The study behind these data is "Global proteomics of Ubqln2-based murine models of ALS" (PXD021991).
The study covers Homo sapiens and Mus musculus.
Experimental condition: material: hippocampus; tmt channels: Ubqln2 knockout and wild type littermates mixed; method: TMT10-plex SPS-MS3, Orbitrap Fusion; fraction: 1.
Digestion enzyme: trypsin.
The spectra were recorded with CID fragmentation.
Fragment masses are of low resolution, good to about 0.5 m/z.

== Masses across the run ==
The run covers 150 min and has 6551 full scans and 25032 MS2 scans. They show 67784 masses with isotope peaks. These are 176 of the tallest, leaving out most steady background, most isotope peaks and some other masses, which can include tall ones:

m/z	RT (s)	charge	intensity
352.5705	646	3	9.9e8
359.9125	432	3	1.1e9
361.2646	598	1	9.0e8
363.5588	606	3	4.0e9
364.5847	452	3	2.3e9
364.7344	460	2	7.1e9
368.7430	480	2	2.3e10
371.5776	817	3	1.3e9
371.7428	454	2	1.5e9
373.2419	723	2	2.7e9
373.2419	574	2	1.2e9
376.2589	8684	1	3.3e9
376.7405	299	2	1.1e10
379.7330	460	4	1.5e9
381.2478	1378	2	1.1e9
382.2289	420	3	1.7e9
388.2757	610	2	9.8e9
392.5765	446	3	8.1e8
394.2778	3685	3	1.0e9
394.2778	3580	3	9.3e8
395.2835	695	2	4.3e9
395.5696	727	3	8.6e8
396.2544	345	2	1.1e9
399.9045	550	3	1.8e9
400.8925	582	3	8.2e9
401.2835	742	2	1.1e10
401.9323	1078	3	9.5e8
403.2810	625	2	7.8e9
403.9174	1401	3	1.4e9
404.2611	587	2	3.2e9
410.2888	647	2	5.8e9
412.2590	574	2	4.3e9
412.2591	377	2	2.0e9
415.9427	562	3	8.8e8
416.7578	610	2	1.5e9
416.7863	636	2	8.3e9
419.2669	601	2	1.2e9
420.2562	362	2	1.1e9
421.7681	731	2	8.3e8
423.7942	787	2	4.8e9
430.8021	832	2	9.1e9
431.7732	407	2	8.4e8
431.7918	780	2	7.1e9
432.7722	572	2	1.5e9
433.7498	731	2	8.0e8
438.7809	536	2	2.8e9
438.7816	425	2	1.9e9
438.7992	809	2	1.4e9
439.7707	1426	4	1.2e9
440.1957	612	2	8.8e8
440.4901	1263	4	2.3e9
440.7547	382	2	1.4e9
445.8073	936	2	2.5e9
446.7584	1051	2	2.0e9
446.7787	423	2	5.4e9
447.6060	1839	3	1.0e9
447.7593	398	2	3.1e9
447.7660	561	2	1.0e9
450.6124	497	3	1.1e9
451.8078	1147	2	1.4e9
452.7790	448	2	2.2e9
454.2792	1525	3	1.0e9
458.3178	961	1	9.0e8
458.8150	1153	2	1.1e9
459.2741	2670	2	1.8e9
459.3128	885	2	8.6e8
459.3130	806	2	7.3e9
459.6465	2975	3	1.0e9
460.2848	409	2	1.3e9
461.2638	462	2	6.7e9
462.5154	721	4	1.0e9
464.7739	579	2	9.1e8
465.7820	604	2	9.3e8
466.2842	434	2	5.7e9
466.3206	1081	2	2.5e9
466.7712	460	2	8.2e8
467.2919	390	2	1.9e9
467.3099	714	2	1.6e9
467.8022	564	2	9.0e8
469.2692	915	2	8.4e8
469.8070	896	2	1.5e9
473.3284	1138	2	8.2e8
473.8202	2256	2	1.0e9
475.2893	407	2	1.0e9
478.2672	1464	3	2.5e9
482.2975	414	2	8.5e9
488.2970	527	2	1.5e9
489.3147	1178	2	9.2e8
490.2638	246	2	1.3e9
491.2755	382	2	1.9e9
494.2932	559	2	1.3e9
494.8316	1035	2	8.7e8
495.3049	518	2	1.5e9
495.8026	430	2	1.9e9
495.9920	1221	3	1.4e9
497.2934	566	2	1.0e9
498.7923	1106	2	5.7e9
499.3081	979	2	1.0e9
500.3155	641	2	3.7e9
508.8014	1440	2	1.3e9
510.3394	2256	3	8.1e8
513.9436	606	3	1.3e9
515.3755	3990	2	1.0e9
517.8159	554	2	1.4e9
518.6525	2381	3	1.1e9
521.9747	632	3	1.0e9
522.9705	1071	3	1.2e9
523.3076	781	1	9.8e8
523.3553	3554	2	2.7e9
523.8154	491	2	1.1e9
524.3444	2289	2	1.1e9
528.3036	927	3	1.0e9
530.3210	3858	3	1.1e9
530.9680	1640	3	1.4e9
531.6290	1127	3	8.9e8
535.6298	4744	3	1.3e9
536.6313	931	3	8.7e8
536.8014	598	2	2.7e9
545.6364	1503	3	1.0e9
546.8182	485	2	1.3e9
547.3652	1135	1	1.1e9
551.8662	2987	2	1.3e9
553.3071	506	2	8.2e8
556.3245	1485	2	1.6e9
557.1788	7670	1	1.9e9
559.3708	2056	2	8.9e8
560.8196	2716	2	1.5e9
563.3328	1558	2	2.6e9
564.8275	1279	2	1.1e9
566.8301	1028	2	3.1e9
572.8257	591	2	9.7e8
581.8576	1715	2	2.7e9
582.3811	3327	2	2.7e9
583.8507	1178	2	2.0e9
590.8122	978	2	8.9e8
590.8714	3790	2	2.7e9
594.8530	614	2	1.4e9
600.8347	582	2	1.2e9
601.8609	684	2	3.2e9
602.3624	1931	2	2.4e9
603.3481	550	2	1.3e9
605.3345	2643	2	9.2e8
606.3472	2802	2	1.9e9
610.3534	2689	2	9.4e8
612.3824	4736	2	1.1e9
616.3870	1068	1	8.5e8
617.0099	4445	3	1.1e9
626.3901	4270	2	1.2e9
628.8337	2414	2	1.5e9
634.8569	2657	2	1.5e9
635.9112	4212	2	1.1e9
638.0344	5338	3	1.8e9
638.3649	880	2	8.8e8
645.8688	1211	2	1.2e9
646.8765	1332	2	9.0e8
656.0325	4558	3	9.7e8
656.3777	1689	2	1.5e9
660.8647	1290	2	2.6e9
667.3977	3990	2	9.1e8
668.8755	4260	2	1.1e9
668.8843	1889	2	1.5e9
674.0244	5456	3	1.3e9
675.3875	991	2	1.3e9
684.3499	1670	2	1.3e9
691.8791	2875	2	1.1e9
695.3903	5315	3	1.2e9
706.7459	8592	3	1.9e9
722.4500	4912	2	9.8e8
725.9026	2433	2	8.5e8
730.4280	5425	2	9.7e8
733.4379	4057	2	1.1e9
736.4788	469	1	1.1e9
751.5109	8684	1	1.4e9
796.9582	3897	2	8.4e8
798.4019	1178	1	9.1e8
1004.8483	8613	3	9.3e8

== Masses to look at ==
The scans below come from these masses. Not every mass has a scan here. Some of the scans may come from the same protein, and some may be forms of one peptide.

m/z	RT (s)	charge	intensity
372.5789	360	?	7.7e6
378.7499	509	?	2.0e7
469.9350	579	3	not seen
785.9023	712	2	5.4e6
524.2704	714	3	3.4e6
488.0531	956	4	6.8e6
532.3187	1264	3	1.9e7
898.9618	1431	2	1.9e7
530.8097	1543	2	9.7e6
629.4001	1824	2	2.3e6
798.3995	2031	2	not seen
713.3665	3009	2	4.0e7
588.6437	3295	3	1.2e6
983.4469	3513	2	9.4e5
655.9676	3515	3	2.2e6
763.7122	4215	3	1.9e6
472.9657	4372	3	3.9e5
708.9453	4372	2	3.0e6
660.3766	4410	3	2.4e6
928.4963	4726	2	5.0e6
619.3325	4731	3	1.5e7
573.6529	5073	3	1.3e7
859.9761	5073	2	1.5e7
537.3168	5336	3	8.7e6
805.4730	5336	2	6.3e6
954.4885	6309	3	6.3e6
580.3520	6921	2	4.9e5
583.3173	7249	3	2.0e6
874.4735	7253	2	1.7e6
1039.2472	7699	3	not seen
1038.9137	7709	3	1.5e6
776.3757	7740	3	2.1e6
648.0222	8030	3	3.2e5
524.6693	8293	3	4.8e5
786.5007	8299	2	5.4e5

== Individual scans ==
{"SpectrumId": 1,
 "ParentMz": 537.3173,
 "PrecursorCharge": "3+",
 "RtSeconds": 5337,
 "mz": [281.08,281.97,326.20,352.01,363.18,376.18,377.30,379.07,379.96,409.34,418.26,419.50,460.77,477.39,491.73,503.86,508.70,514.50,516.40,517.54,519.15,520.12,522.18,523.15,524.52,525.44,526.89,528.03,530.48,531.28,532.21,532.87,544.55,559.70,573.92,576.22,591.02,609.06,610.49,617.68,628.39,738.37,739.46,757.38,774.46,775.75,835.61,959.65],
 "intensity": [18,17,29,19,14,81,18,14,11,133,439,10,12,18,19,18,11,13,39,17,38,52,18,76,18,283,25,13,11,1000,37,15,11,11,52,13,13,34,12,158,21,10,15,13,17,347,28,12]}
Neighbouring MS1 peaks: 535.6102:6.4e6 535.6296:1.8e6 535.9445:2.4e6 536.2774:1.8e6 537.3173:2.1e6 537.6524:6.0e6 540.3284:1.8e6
Fragment assignments: 531.28 parent-H2O 3+, 418.26 y5 2+, 617.68 b9 2+, 409.34 y5-H2O 2+, 376.18 y1, 523.15 y2, 609.06 b9-H2O 2+, 326.20 y3 2+, 835.61 y5, 628.39 b4, 377.30 y1 isotope
Match: (tmt)-LALTFPSQM(ox)K(tmt) (very high)
From: Protein diaphanous homolog 2 (Diaph2, O70566)

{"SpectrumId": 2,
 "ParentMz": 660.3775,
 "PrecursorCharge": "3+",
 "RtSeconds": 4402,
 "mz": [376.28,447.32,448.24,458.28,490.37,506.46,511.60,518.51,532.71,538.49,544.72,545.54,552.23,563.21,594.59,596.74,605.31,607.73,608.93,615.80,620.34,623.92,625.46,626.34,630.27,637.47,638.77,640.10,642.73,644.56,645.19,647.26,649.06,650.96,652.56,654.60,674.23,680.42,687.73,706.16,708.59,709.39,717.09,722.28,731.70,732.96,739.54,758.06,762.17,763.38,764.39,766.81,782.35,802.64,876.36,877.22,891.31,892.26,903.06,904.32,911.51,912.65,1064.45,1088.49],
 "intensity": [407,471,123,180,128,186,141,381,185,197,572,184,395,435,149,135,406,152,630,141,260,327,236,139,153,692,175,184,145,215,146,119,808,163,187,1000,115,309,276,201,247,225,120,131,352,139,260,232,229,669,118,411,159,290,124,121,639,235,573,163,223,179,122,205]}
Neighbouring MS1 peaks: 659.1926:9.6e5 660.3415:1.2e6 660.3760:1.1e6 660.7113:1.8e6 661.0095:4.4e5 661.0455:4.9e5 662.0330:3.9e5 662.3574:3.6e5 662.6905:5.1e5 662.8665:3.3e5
Fragment assignments: 654.60 parent-H2O 3+, 637.47 b9 2+, 763.38 y6, 608.93 b8 2+, 447.32 y2, 766.81 b12 2+, 376.28 y1, 605.31 y4, 552.23 b7 2+, 518.51 y3, 731.70 b11 2+, 802.64 b13 2+, 758.06 b12-H2O 2+, 732.96 y12 2+, 876.36 y7, 448.24 y2 isotope, 764.39 y6 isotope
Match: (tmt)-REPLAFC(cam)LGTSAAK(tmt) (very high)
From: Long-chain fatty acid transport protein 1 (Slc27a1, Q60714)

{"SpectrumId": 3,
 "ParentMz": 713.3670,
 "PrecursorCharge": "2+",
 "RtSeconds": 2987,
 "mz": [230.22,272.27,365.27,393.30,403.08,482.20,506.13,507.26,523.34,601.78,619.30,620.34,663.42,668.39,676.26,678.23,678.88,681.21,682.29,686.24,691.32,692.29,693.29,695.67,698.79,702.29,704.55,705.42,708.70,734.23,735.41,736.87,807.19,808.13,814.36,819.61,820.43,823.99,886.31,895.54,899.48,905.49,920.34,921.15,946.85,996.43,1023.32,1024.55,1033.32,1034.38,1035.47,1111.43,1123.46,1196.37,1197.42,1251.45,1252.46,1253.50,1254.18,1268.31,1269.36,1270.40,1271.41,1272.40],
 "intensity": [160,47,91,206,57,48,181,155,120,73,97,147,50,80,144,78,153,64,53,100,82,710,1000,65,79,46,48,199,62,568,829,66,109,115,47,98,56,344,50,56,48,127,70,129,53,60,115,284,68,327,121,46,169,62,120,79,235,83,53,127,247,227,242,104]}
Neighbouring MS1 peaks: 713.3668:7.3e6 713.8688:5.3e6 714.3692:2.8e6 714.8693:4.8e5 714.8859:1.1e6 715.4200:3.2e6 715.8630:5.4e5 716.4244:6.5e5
Fragment assignments: 692.29 y5, 734.23 b4, 393.30 b1, 506.13 b2, 1023.32 b6, 807.19 y6, 619.30 b3, 365.27 a1, 1251.45 b8, 920.34 y7, 1033.32 y8, 403.08 y3
Match: (tmt)-YLIDC(cam)EVER (very high)
From: Glutamate receptor 3 (Gria3, Q9Z2W9)

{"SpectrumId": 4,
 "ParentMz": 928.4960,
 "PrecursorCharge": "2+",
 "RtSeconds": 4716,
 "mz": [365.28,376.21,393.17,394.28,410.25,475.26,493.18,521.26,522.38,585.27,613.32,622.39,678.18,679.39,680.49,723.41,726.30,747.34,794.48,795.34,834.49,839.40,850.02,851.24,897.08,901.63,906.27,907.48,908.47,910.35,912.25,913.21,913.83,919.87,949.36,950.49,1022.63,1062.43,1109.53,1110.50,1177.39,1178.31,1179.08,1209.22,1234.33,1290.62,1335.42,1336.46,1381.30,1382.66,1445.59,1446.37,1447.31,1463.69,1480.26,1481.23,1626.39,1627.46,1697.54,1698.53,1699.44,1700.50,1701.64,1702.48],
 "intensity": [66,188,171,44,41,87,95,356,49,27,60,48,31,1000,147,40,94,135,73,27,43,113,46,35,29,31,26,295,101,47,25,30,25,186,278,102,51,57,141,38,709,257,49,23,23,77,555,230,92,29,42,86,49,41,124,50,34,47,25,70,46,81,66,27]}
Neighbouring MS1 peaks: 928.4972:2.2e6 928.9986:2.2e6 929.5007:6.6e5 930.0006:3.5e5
Fragment assignments: 679.39 y4, 1177.39 b8, 1335.42 y10, 521.26 b2, 907.48 y6, 949.36 b6, 1178.31 b8 isotope, 1336.46 y10 isotope, 376.21 y1, 393.17 b1, 680.49 y4 isotope, 1109.53 y8, 747.34 b4, 950.49 b6 isotope, 908.47 y6 isotope, 493.18 a2, 475.26 y2, 794.48 y5, 365.28 a1, 1062.43 b7, 1022.63 y7, 522.38 b2 isotope, 622.39 y3, 394.28 b1 isotope, 834.49 b5, 1445.59 y11-H2O, 1110.50 y8 isotope, 795.34 y5 isotope
Match: (tmt)-YQPESDIDGFVK(tmt) (very high)
From: Solute carrier family 7 member 14 (Slc7a14, Q8BXR1)

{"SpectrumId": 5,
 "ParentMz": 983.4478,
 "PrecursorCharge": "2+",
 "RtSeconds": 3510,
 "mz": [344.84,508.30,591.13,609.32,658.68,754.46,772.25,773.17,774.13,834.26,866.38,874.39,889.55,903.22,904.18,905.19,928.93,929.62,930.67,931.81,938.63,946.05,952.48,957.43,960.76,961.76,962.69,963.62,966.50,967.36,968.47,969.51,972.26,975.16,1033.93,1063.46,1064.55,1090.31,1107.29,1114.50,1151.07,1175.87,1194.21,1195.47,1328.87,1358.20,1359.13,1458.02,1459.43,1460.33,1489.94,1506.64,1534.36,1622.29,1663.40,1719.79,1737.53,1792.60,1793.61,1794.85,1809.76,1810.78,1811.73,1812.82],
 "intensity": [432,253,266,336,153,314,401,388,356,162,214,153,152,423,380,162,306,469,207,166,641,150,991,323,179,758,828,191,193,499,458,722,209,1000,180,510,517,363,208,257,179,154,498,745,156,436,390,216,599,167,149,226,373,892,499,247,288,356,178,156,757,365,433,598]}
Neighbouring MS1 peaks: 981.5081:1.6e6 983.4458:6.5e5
Fragment assignments: 975.16 parent-NH3 2+, 1063.46 y8, 1194.21 y9, 344.84 b1, 903.22 b5, 772.25 b4, 609.32 b3, 591.13 b3-H2O, 1114.50 b7-H2O, 508.30 b2, 834.26 y6
Match: (tmt)-DYTYMTQC(cam)LQEER (very high)
From: Transmembrane and coiled-coil domains protein 2 (Tmcc2, Q80W04)

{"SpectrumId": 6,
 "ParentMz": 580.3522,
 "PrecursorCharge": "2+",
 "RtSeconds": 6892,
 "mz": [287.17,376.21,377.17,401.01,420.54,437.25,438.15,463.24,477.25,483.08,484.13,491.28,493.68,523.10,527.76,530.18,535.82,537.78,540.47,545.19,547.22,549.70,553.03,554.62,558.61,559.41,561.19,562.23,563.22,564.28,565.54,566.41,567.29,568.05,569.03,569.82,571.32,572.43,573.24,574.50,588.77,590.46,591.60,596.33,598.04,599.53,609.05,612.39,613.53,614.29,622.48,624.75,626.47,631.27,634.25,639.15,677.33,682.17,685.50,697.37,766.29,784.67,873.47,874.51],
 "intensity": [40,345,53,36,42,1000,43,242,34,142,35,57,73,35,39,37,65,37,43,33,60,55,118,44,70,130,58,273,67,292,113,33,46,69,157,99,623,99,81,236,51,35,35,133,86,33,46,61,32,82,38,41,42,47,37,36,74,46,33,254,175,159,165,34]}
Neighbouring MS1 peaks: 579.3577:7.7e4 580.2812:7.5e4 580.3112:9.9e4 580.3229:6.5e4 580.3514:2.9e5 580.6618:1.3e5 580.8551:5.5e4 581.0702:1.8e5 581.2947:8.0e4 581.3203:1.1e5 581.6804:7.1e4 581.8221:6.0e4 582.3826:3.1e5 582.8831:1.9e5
Fragment assignments: 437.25 y6 2+, 571.32 parent-H2O 2+, 376.21 y1, 564.28 y3, 697.37 b6, 463.24 y2, 766.29 b7-H2O, 873.47 y6, 483.08 b4, 596.33 b5, 677.33 y4, 377.17 y1 isotope, 287.17 b2, 484.13 b4 isotope, 874.51 y6 isotope
Match: (ac)-MIPVLTSK(tmt) (very high)
From: Calcium-transporting ATPase type 2C member 1 (Atp2c1, Q80XR2)

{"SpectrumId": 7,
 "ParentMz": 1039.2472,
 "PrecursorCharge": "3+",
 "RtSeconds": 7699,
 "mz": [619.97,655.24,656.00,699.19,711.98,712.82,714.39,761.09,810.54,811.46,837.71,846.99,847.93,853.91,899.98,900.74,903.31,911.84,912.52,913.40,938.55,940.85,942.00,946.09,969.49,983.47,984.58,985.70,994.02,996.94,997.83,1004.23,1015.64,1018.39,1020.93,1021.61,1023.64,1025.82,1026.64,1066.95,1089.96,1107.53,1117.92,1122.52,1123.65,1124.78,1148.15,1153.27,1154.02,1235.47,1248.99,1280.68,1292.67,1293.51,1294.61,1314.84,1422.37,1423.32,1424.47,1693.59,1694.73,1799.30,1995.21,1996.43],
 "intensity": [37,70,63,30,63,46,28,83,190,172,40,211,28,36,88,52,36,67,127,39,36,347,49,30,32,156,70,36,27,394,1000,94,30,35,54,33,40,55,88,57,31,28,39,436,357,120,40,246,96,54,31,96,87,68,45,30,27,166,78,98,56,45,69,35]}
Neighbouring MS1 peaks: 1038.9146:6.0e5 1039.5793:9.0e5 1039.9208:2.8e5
Fragment assignments: nothing assigned
Match: unidentified

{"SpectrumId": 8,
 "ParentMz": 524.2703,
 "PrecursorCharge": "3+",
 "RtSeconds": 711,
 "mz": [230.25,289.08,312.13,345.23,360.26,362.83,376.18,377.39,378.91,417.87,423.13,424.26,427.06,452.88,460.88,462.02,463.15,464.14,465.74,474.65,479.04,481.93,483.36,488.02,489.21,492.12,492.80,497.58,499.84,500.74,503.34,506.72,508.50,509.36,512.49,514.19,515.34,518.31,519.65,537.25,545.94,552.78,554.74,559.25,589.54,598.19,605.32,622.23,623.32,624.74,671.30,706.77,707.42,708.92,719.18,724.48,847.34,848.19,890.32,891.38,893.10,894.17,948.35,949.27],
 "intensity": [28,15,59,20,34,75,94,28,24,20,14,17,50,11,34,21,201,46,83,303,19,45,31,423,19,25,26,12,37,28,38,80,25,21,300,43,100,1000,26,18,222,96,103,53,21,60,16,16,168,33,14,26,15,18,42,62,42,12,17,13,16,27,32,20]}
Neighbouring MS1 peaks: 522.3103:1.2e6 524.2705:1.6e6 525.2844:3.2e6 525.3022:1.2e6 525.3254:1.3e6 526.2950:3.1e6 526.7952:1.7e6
Fragment assignments: 518.31 parent-H2O 3+, 474.65 b6 2+, 545.94 b7-H2O 2+, 463.15 y2, 623.32 y3, 554.74 b7 2+, 376.18 y1, 465.74 b6-H2O 2+, 506.72 y6 2+, 362.83 y4 2+, 598.19 b8 2+, 312.13 y3 2+, 559.25 b3, 464.14 y2 isotope, 847.34 b5, 360.26 b4 2+, 948.35 b6, 949.27 b6 isotope, 848.19 b5 isotope
Match: (tmt)-TEVC(cam)QTC(cam)SK(tmt) (very high)
From: Pre-mRNA-splicing factor RBM22 (Rbm22, Q8BHS3)

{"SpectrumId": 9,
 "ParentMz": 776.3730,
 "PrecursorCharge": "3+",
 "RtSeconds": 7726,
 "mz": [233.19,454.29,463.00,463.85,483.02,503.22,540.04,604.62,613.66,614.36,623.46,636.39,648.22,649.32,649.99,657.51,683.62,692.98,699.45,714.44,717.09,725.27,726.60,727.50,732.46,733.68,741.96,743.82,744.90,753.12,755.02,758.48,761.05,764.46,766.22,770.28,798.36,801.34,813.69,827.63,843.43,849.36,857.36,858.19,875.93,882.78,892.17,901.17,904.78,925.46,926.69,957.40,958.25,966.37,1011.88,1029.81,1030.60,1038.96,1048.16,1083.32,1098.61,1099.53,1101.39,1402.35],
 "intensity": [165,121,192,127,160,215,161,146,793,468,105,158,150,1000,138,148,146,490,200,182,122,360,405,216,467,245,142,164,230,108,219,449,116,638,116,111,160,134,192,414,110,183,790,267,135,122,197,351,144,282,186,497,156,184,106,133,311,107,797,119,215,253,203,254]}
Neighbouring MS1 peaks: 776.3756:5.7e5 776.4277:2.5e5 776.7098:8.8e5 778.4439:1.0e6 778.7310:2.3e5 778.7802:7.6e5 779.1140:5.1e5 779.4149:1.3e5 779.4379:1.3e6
Fragment assignments: 649.32 b13 2+, 1048.16 b20 2+, 613.66 b12 2+, 857.36 b17 2+, 957.40 b19-H2O 2+, 692.98 b14 2+, 614.36 y5, 901.17 b18 2+, 1030.60 y9, 925.46 b9, 1098.61 b21 2+, 503.22 b3, 1101.39 y10, 892.17 b18-H2O 2+, 966.37 b19 2+, 714.44 b6, 233.19 y2, 743.82 b15 2+, 657.51 b5, 801.34 b16 2+
Match: (tmt)-DASPGGPGGPGFASTDISMYTL (high)
From: Voltage-dependent calcium channel gamma-8 subunit (Cacng8, Q8VHW2)

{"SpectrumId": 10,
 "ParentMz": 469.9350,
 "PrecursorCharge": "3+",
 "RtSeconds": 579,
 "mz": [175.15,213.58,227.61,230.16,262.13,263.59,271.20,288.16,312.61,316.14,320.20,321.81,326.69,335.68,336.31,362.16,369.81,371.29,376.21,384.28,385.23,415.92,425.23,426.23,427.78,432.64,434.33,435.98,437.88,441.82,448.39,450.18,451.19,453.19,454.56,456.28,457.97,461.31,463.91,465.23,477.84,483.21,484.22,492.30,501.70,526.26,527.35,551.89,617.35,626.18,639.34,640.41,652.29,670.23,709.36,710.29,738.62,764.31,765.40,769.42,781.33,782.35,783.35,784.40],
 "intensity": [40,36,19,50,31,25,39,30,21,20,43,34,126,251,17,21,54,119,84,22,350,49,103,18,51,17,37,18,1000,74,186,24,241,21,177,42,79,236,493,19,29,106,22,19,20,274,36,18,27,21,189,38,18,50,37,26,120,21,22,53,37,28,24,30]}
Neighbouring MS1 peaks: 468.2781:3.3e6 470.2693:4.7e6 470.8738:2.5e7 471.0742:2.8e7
Fragment assignments: 463.91 parent-H2O 3+, 385.23 b5 2+, 526.26 y4, 335.68 b4 2+, 639.34 y5, 738.62 y6, 483.21 b7-H2O 2+, 425.23 y3, 376.21 b5-H2O 2+, 441.82 b6 2+, 369.81 y6 2+, 769.42 b5, 670.23 b4, 320.20 y5 2+, 175.15 y1, 640.41 y5 isotope, 434.33 y7 2+, 527.35 y4 isotope, 288.16 y2, 477.84 y8 2+, 617.35 b9 2+
Match: (tmt)-SHSEVITHLR (very high)
From: LETM1 domain-containing protein 1 (Letmd1, Q924L1)

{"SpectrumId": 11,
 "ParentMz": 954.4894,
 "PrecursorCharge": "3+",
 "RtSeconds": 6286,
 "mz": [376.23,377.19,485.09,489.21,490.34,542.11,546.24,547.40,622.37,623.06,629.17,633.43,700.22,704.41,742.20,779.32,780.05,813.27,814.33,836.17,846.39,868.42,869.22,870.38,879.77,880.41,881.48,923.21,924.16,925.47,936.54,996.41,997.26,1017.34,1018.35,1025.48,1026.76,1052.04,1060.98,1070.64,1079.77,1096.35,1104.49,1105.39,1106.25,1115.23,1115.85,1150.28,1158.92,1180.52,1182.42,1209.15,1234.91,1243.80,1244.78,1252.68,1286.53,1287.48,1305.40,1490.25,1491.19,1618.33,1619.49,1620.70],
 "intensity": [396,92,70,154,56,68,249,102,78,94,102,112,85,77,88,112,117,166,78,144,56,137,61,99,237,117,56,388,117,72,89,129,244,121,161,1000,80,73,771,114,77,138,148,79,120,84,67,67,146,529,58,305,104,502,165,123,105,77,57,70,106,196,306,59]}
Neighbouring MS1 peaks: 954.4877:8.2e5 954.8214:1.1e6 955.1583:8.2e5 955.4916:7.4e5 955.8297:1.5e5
Fragment assignments: 1025.48 y21 2+, 1060.98 y22 2+, 1180.52 y25 2+, 1243.80 y12 or b30 2+, 376.23 y1, 923.21 y19 2+, 546.24 y3, 879.77 y18 2+, 813.27 b10, 1018.35 y9, 489.21 y2, 1104.49 b13, 1158.92 b28 2+, 836.17 y17 2+, 1096.35 y23 2+, 996.41 y20 2+, 1017.34 b12, 1070.64 b26-H2O 2+, 633.43 y4, 779.32 y16 2+, 1286.53 b15-H2O or y28-H2O 2+, 547.40 y3 isotope, 870.38 b11, 377.19 y1 isotope, 742.20 b9, 1115.23 b27 2+, 1105.39 b13 isotope, 814.33 b10 isotope, 622.37 y12 2+, 704.41 y5, 1079.77 b26 2+, 485.09 b6-H2O, 490.34 y2 isotope, 846.39 y7
Match: (ac)-ASASSGPAAAGFSSLDAGAPAGTAAAASGIK(tmt) (very high)
From: Isoform 2 of Phosphatidylinositol 4-phosphate 5-kinase type-1 alpha (Pip5k1a, P70182-2)

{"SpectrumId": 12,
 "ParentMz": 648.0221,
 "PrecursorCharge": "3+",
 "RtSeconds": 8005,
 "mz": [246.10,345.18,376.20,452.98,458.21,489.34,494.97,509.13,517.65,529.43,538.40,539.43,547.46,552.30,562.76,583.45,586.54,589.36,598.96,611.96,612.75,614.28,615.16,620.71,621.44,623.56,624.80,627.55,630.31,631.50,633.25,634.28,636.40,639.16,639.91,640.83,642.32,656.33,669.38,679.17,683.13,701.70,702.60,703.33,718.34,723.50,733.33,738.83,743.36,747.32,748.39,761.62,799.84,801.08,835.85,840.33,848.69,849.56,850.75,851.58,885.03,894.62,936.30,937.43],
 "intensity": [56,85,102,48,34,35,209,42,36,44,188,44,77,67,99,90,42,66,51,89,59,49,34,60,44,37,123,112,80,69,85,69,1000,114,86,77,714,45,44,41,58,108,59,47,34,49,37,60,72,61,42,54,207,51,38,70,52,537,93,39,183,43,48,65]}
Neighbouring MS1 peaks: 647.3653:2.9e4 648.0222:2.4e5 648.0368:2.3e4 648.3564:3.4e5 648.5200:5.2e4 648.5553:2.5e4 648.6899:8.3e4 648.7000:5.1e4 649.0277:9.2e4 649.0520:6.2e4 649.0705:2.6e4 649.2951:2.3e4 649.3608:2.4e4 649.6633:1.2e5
Fragment assignments: 642.32 parent-H2O 3+, 849.56 y7, 494.97 b8-H2O 2+, 799.84 b13 2+, 538.40 b9-H2O 2+, 639.16 y12-H2O 2+, 850.75 y7 isotope, 611.96 b10-H2O 2+, 345.18 y3, 246.10 y2, 529.43 b3-H2O
Match: (tmt)-AFVTVGTTSFDELVAR (very high)
From: UDP-N-acetylglucosamine transferase subunit ALG13 (Alg13, Q9D8C3)

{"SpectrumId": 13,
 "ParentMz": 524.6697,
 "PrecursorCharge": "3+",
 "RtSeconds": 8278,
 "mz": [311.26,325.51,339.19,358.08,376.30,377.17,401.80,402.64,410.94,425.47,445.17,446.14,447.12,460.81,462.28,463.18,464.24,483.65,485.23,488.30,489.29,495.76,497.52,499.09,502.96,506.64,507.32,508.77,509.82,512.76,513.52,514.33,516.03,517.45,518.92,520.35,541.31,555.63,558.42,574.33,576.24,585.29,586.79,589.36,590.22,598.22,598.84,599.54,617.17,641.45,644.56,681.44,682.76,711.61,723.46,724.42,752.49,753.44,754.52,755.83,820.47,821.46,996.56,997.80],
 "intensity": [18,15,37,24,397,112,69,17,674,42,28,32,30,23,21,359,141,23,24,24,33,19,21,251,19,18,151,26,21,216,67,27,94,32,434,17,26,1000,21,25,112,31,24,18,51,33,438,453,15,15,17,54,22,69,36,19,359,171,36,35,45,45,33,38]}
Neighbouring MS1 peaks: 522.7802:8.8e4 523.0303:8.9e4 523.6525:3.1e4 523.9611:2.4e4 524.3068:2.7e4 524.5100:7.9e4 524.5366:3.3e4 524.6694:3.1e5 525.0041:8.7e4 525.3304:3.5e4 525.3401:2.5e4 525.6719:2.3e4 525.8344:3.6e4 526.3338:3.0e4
Fragment assignments: 555.63 b9 2+, 410.94 y5 2+, 598.84 b10 2+, 518.92 parent-H2O 3+, 376.30 y1, 752.49 b6, 463.18 y2, 499.09 b8 2+, 753.44 b6 isotope, 464.24 y2 isotope, 576.24 y3, 377.17 y1 isotope, 681.44 b5, 820.47 y5, 723.46 y4, 996.56 b8, 558.42 y3-H2O, 724.42 y4 isotope
Match: (tmt)-IGLPAAPFLSK(tmt) (very high)
From: Ataxin-1 (Atxn1, P54254)

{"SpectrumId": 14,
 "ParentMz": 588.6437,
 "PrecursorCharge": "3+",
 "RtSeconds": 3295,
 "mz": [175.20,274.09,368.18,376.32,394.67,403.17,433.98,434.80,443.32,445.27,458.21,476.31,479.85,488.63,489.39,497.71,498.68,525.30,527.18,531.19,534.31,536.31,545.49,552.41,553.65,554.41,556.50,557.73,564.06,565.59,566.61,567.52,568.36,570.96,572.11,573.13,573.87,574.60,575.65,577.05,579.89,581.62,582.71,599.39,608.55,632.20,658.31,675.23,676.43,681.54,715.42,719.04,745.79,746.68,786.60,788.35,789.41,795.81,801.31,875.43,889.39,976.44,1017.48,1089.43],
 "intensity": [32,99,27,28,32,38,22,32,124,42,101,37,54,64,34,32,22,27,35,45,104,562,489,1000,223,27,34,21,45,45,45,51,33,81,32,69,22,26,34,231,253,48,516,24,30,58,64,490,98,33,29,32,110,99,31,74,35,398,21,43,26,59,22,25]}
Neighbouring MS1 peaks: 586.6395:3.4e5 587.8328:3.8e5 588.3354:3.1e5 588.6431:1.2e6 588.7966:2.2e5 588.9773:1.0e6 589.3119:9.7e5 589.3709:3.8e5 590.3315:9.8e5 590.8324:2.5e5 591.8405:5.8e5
Fragment assignments: 536.31 b8-H2O 2+, 582.71 parent-H2O 3+, 675.23 y6, 545.49 b8 2+, 795.81 b13 2+, 579.89 b9-H2O 2+, 745.79 b12 2+, 458.21 b2, 274.09 y2, 676.43 y6 isotope, 788.35 y7, 658.31 b4, 976.44 b7, 531.19 y4, 875.43 b6, 445.27 y8 2+, 403.17 y3, 789.41 y7 isotope, 175.20 y1, 394.67 y7 2+, 715.42 b5, 525.30 y9 2+, 889.39 y8
Match: (tmt)-EVSLGC(cam)TLSGQEVR (very high)
From: Beta-2-syntrophin (Sntb2, Q61235)

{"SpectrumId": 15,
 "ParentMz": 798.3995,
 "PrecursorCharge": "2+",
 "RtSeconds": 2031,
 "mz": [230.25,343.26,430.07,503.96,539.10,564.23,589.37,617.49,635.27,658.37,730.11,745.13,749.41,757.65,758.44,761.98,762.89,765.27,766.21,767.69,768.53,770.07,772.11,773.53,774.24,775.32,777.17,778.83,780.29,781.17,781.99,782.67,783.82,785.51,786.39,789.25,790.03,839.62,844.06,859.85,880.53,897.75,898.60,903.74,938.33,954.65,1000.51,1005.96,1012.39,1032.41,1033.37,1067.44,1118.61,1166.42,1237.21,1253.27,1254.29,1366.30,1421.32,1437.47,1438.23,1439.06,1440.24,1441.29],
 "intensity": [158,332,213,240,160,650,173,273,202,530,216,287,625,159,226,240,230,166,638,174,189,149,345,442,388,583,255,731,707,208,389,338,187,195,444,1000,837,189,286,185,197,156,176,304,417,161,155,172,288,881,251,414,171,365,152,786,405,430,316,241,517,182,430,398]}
Fragment assignments: 789.25 parent-H2O 2+, 1032.41 b7, 564.23 y5, 658.37 b4, 938.33 y8, 1067.44 y9, 1166.42 y10, 343.26 b1, 1033.37 b7 isotope, 430.07 b2
Match: (tmt)-LSVENMESSSQR (very high)
From: E3 ubiquitin-protein ligase RLIM (Rlim, Q9WTV7)

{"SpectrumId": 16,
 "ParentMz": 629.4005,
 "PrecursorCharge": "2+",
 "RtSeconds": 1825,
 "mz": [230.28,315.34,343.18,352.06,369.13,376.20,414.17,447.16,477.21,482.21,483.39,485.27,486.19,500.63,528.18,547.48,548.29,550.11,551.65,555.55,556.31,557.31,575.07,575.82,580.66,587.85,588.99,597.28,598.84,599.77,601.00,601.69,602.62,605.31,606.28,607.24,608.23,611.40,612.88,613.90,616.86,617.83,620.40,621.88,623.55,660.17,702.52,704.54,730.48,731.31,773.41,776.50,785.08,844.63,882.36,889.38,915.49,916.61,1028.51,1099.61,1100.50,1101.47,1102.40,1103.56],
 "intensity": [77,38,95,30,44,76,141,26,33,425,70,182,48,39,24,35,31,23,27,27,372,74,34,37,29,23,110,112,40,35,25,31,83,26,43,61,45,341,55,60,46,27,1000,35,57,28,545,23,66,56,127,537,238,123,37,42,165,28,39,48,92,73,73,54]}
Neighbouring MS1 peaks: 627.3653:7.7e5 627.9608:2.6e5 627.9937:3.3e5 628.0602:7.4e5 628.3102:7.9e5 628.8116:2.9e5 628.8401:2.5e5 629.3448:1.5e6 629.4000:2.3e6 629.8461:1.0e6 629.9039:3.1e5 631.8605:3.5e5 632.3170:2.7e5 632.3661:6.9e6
Fragment assignments: 620.40 parent-H2O 2+, 702.52 y5, 556.31 b4, 485.27 b3, 915.49 y8, 414.17 b2, 773.41 y6, 844.63 y7, 343.18 b1, 376.20 y1, 557.31 b4 isotope, 916.61 y8 isotope, 605.31 y4, 447.16 y2
Match: (tmt)-LAAAPTGAK(tmt) (very high)
From: RNA exonuclease 1 homolog (Rexo1, Q7TT28)

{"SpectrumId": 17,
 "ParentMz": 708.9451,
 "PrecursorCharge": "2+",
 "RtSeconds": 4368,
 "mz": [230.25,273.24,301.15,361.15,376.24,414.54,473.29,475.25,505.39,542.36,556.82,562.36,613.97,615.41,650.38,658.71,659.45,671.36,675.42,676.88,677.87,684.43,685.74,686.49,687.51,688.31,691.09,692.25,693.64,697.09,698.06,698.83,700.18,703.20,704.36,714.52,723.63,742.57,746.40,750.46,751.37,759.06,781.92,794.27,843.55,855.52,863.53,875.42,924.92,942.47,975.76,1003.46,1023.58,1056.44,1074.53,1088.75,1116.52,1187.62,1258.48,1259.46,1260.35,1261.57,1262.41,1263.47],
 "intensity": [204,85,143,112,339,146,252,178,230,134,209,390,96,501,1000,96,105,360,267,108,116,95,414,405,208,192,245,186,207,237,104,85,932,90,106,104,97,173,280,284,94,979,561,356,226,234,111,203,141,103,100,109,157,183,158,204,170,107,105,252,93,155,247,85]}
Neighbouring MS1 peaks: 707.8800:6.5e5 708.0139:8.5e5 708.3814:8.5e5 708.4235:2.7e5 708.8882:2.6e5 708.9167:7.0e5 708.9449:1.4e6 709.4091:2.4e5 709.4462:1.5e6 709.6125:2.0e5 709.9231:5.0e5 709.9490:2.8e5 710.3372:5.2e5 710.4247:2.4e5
Fragment assignments: 700.18 parent-H2O 2+, 562.36 y3, 671.36 b4, 376.24 y1, 746.40 y5, 675.42 y4, 855.52 b6, 875.42 y6, 475.25 y2, 1116.52 y8, 1023.58 b8-H2O, 301.15 b1, 542.36 b3, 1003.46 y7, 942.47 b7, 273.24 a1
Match: (tmt)-ALQEALSVK(tmt) (very high)
From: Coiled-coil domain-containing protein 120 (Ccdc120, A2AEV7)

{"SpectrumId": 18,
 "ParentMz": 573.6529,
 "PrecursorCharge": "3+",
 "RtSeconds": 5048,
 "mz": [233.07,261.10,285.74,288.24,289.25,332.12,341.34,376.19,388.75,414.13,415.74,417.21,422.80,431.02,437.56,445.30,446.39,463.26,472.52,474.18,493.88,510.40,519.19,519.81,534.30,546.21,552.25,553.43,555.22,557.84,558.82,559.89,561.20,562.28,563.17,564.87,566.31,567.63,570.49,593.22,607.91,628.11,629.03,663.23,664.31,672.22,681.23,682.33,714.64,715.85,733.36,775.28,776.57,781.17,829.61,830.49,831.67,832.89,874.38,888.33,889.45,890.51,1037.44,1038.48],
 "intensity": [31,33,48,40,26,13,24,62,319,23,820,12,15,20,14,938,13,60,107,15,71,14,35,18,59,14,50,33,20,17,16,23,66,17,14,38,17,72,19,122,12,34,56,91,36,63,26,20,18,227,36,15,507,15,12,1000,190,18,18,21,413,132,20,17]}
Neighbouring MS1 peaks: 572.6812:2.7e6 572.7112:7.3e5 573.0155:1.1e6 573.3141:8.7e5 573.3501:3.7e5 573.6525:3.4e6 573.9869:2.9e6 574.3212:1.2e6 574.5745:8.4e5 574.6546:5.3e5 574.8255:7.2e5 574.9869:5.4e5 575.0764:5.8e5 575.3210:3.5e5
Fragment assignments: 830.49 y7, 445.30 b6 2+, 415.74 y7 2+, 776.57 b5, 889.45 b6, 388.75 b5 2+, 715.85 b11 2+, 831.67 y7 isotope, 890.51 b6 isotope, 472.52 y8 2+, 663.23 b4, 493.88 b7 2+, 376.19 y3, 463.26 y8-H2O 2+, 552.25 y5-H2O, 285.74 y5 2+, 733.36 y6, 664.31 b4 isotope
Match: (tmt)-NYGVIIPYPPSNR (very high)
From: Cytoplasmic FMR1-interacting protein 2 (Cyfip2, Q5SQX6)

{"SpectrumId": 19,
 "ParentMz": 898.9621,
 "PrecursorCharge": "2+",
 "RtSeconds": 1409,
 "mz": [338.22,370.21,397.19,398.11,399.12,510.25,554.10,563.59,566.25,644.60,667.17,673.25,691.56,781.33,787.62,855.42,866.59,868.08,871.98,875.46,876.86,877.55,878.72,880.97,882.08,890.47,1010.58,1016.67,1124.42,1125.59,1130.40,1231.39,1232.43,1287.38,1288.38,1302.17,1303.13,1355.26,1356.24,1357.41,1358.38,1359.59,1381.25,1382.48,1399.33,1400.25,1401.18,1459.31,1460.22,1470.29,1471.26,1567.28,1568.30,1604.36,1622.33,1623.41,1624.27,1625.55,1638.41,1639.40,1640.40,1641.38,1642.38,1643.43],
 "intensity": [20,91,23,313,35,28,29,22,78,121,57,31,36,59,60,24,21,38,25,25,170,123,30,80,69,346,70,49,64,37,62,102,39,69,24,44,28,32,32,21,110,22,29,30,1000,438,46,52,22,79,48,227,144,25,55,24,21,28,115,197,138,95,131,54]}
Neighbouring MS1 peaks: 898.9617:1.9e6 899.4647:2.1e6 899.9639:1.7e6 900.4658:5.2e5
Fragment assignments: 1399.33 y12, 1400.25 y12 isotope, 398.11 b2, 1358.38 b11, 1231.39 y10, 370.21 a2, 566.25 b4, 1010.58 b8, 1287.38 b10, 1124.42 b9, 1130.40 y9, 781.33 b6, 667.17 b5, 1232.43 y10 isotope, 1125.59 b9 isotope, 399.12 b2 isotope, 673.25 y5, 1382.48 y12-NH3, 510.25 y4, 1288.38 b10 isotope
Match: (tmt)-PAPATNTQNYATYR (very high)
From: Glutamate receptor 3 (Gria3, Q9Z2W9)

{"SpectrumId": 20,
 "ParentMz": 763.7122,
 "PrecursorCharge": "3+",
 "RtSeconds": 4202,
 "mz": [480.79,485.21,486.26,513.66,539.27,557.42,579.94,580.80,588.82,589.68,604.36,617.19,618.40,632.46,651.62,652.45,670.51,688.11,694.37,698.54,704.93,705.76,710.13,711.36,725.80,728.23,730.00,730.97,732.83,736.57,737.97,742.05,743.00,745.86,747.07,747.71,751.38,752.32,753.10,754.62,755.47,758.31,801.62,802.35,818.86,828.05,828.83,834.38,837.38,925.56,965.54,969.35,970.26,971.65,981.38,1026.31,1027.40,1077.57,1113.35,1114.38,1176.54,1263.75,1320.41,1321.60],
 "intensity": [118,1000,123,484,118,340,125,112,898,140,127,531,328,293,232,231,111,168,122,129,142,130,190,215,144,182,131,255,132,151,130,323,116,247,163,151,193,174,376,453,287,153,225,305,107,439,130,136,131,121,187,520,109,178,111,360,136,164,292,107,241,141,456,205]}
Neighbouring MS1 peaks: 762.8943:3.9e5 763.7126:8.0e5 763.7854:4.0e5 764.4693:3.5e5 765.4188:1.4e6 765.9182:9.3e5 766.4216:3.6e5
Fragment assignments: 485.21 y9 2+, 617.19 y5, 969.35 y9, 513.66 y10 2+, 1320.41 b11, 828.05 b15-H2O 2+, 1026.31 y10, 557.42 y11 2+, 632.46 b10 2+, 1113.35 y11, 1176.54 b9, 801.62 b14 2+, 1321.60 b11 isotope, 728.23 y14 2+, 688.11 y6, 1077.57 b8, 1027.40 y10 isotope, 834.38 b6, 970.26 y9 isotope, 1114.38 y11 isotope
Match: (tmt)-AFGLTDDQVSGPPSAPTEDR (high)
From: TFG protein (Tfg, Q9Z1A1)

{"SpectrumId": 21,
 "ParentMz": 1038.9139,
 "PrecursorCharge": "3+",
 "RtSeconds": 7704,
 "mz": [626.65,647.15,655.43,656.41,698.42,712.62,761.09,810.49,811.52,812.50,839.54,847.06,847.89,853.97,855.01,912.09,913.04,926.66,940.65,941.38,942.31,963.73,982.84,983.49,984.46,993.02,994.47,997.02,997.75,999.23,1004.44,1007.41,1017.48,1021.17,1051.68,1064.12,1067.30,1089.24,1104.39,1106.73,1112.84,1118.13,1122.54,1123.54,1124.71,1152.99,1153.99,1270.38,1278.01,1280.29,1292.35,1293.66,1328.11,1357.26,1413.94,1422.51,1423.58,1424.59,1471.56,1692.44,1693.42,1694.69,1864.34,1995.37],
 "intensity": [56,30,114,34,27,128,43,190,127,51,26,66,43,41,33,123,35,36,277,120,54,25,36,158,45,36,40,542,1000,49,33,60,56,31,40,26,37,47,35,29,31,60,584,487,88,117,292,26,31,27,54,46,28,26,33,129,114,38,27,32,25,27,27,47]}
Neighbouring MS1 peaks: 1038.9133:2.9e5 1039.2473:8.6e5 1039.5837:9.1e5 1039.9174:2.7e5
Fragment assignments: 1122.54 y12, 997.02 b19 2+, 1123.54 y12 isotope, 940.65 b18 2+, 810.49 y8, 983.49 b8, 1422.51 b13, 712.62 y15 2+, 811.52 y8 isotope, 912.09 b17 2+, 1152.99 b23 2+, 655.43 b12 2+, 1007.41 y11-H2O, 1089.24 b21 2+, 984.46 b8 isotope, 1328.11 b27 2+
Match: (tmt)-RPASTAGLPTAGLPTAMGLPSGAPPGVATIR (high)
From: Protein MTSS 2 (Mtss2, Q6P9S0)

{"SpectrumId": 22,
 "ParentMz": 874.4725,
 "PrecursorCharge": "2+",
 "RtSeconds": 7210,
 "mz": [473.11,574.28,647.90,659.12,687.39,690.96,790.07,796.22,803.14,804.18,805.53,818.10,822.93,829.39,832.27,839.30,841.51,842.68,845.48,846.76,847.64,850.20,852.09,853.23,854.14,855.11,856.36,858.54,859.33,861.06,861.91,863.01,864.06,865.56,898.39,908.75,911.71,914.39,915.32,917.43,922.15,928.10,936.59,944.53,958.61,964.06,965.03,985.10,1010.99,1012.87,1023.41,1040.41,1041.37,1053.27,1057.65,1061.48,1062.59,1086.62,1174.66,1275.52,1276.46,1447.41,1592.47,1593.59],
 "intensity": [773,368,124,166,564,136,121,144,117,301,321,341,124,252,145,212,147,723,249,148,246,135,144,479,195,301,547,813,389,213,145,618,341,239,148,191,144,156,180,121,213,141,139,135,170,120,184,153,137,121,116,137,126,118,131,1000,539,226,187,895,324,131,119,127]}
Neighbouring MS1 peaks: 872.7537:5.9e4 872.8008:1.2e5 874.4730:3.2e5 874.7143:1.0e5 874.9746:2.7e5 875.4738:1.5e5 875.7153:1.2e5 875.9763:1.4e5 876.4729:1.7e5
Fragment assignments: 1061.48 y9, 1275.52 y11, 473.11 b3, 687.39 b5, 1062.59 y9 isotope, 574.28 b4, 1276.46 y11 isotope, 804.18 y7, 865.56 parent-H2O 2+, 1174.66 y10, 944.53 b7, 1057.65 b8, 1447.41 y13
Match: (tmt)-AGDTIPC(cam)IFQAVAR (very high)
From: Long-chain fatty acid transport protein 1 (Slc27a1, Q60714)

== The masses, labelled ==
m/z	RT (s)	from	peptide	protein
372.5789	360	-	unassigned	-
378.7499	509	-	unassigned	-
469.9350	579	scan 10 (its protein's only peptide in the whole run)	(tmt)-SHSEVITHLR	Letmd1 (rests on one peptide)
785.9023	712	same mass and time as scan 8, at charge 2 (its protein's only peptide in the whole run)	(tmt)-TEVC(cam)QTC(cam)SK(tmt)	Rbm22 (rests on one peptide)
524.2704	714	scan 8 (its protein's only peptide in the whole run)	(tmt)-TEVC(cam)QTC(cam)SK(tmt)	Rbm22 (rests on one peptide)
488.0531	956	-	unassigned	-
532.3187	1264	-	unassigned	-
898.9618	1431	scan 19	(tmt)-PAPATNTQNYATYR	Gria3
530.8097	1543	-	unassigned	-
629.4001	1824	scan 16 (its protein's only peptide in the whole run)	(tmt)-LAAAPTGAK(tmt)	Rexo1 (rests on one peptide)
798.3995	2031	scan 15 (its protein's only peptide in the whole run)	(tmt)-LSVENMESSSQR	Rlim (rests on one peptide)
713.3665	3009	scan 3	(tmt)-YLIDC(cam)EVER	Gria3
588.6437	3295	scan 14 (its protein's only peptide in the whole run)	(tmt)-EVSLGC(cam)TLSGQEVR	Sntb2 (rests on one peptide)
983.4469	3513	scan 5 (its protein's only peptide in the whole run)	(tmt)-DYTYMTQC(cam)LQEER	Tmcc2 (rests on one peptide)
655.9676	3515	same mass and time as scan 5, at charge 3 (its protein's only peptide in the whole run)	(tmt)-DYTYMTQC(cam)LQEER	Tmcc2 (rests on one peptide)
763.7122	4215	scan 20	(tmt)-AFGLTDDQVSGPPSAPTEDR	Tfg
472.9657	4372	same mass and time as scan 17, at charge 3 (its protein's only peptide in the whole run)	(tmt)-ALQEALSVK(tmt)	Ccdc120 (rests on one peptide)
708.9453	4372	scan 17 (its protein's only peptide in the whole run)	(tmt)-ALQEALSVK(tmt)	Ccdc120 (rests on one peptide)
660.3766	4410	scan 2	(tmt)-REPLAFC(cam)LGTSAAK(tmt)	Slc27a1
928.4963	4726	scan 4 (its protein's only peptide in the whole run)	(tmt)-YQPESDIDGFVK(tmt)	Slc7a14 (rests on one peptide)
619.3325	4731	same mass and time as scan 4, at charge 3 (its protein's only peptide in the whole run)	(tmt)-YQPESDIDGFVK(tmt)	Slc7a14 (rests on one peptide)
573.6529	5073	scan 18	(tmt)-NYGVIIPYPPSNR	Cyfip2
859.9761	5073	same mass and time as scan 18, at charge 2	(tmt)-NYGVIIPYPPSNR	Cyfip2
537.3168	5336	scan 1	(tmt)-LALTFPSQM(ox)K(tmt)	Diaph2
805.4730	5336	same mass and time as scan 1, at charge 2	(tmt)-LALTFPSQM(ox)K(tmt)	Diaph2
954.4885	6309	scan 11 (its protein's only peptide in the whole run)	(ac)-ASASSGPAAAGFSSLDAGAPAGTAAAASGIK(tmt)	Pip5k1a (rests on one peptide)
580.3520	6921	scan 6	(ac)-MIPVLTSK(tmt)	Atp2c1
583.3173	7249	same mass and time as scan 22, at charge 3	(tmt)-AGDTIPC(cam)IFQAVAR	Slc27a1
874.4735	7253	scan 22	(tmt)-AGDTIPC(cam)IFQAVAR	Slc27a1
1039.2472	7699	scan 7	unassigned	-
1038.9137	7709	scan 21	(tmt)-RPASTAGLPTAGLPTAMGLPSGAPPGVATIR	Mtss2
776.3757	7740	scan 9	(tmt)-DASPGGPGGPGFASTDISMYTL	Cacng8
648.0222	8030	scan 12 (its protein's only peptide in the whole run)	(tmt)-AFVTVGTTSFDELVAR	Alg13 (rests on one peptide)
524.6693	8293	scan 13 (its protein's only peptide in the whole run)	(tmt)-IGLPAAPFLSK(tmt)	Atxn1 (rests on one peptide)
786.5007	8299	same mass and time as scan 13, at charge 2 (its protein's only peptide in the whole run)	(tmt)-IGLPAAPFLSK(tmt)	Atxn1 (rests on one peptide)

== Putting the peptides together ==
- Scans 2 and 22: 2 peptides of Long-chain fatty acid transport protein 1 (Slc27a1, Q60714). These scans cover residues 74-87 and 164-177 of its 646 residues.
- Scans 3 and 19: 2 peptides of Glutamate receptor 3 (Gria3, Q9Z2W9). These scans cover residues 211-219 and 862-875 of its 888 residues.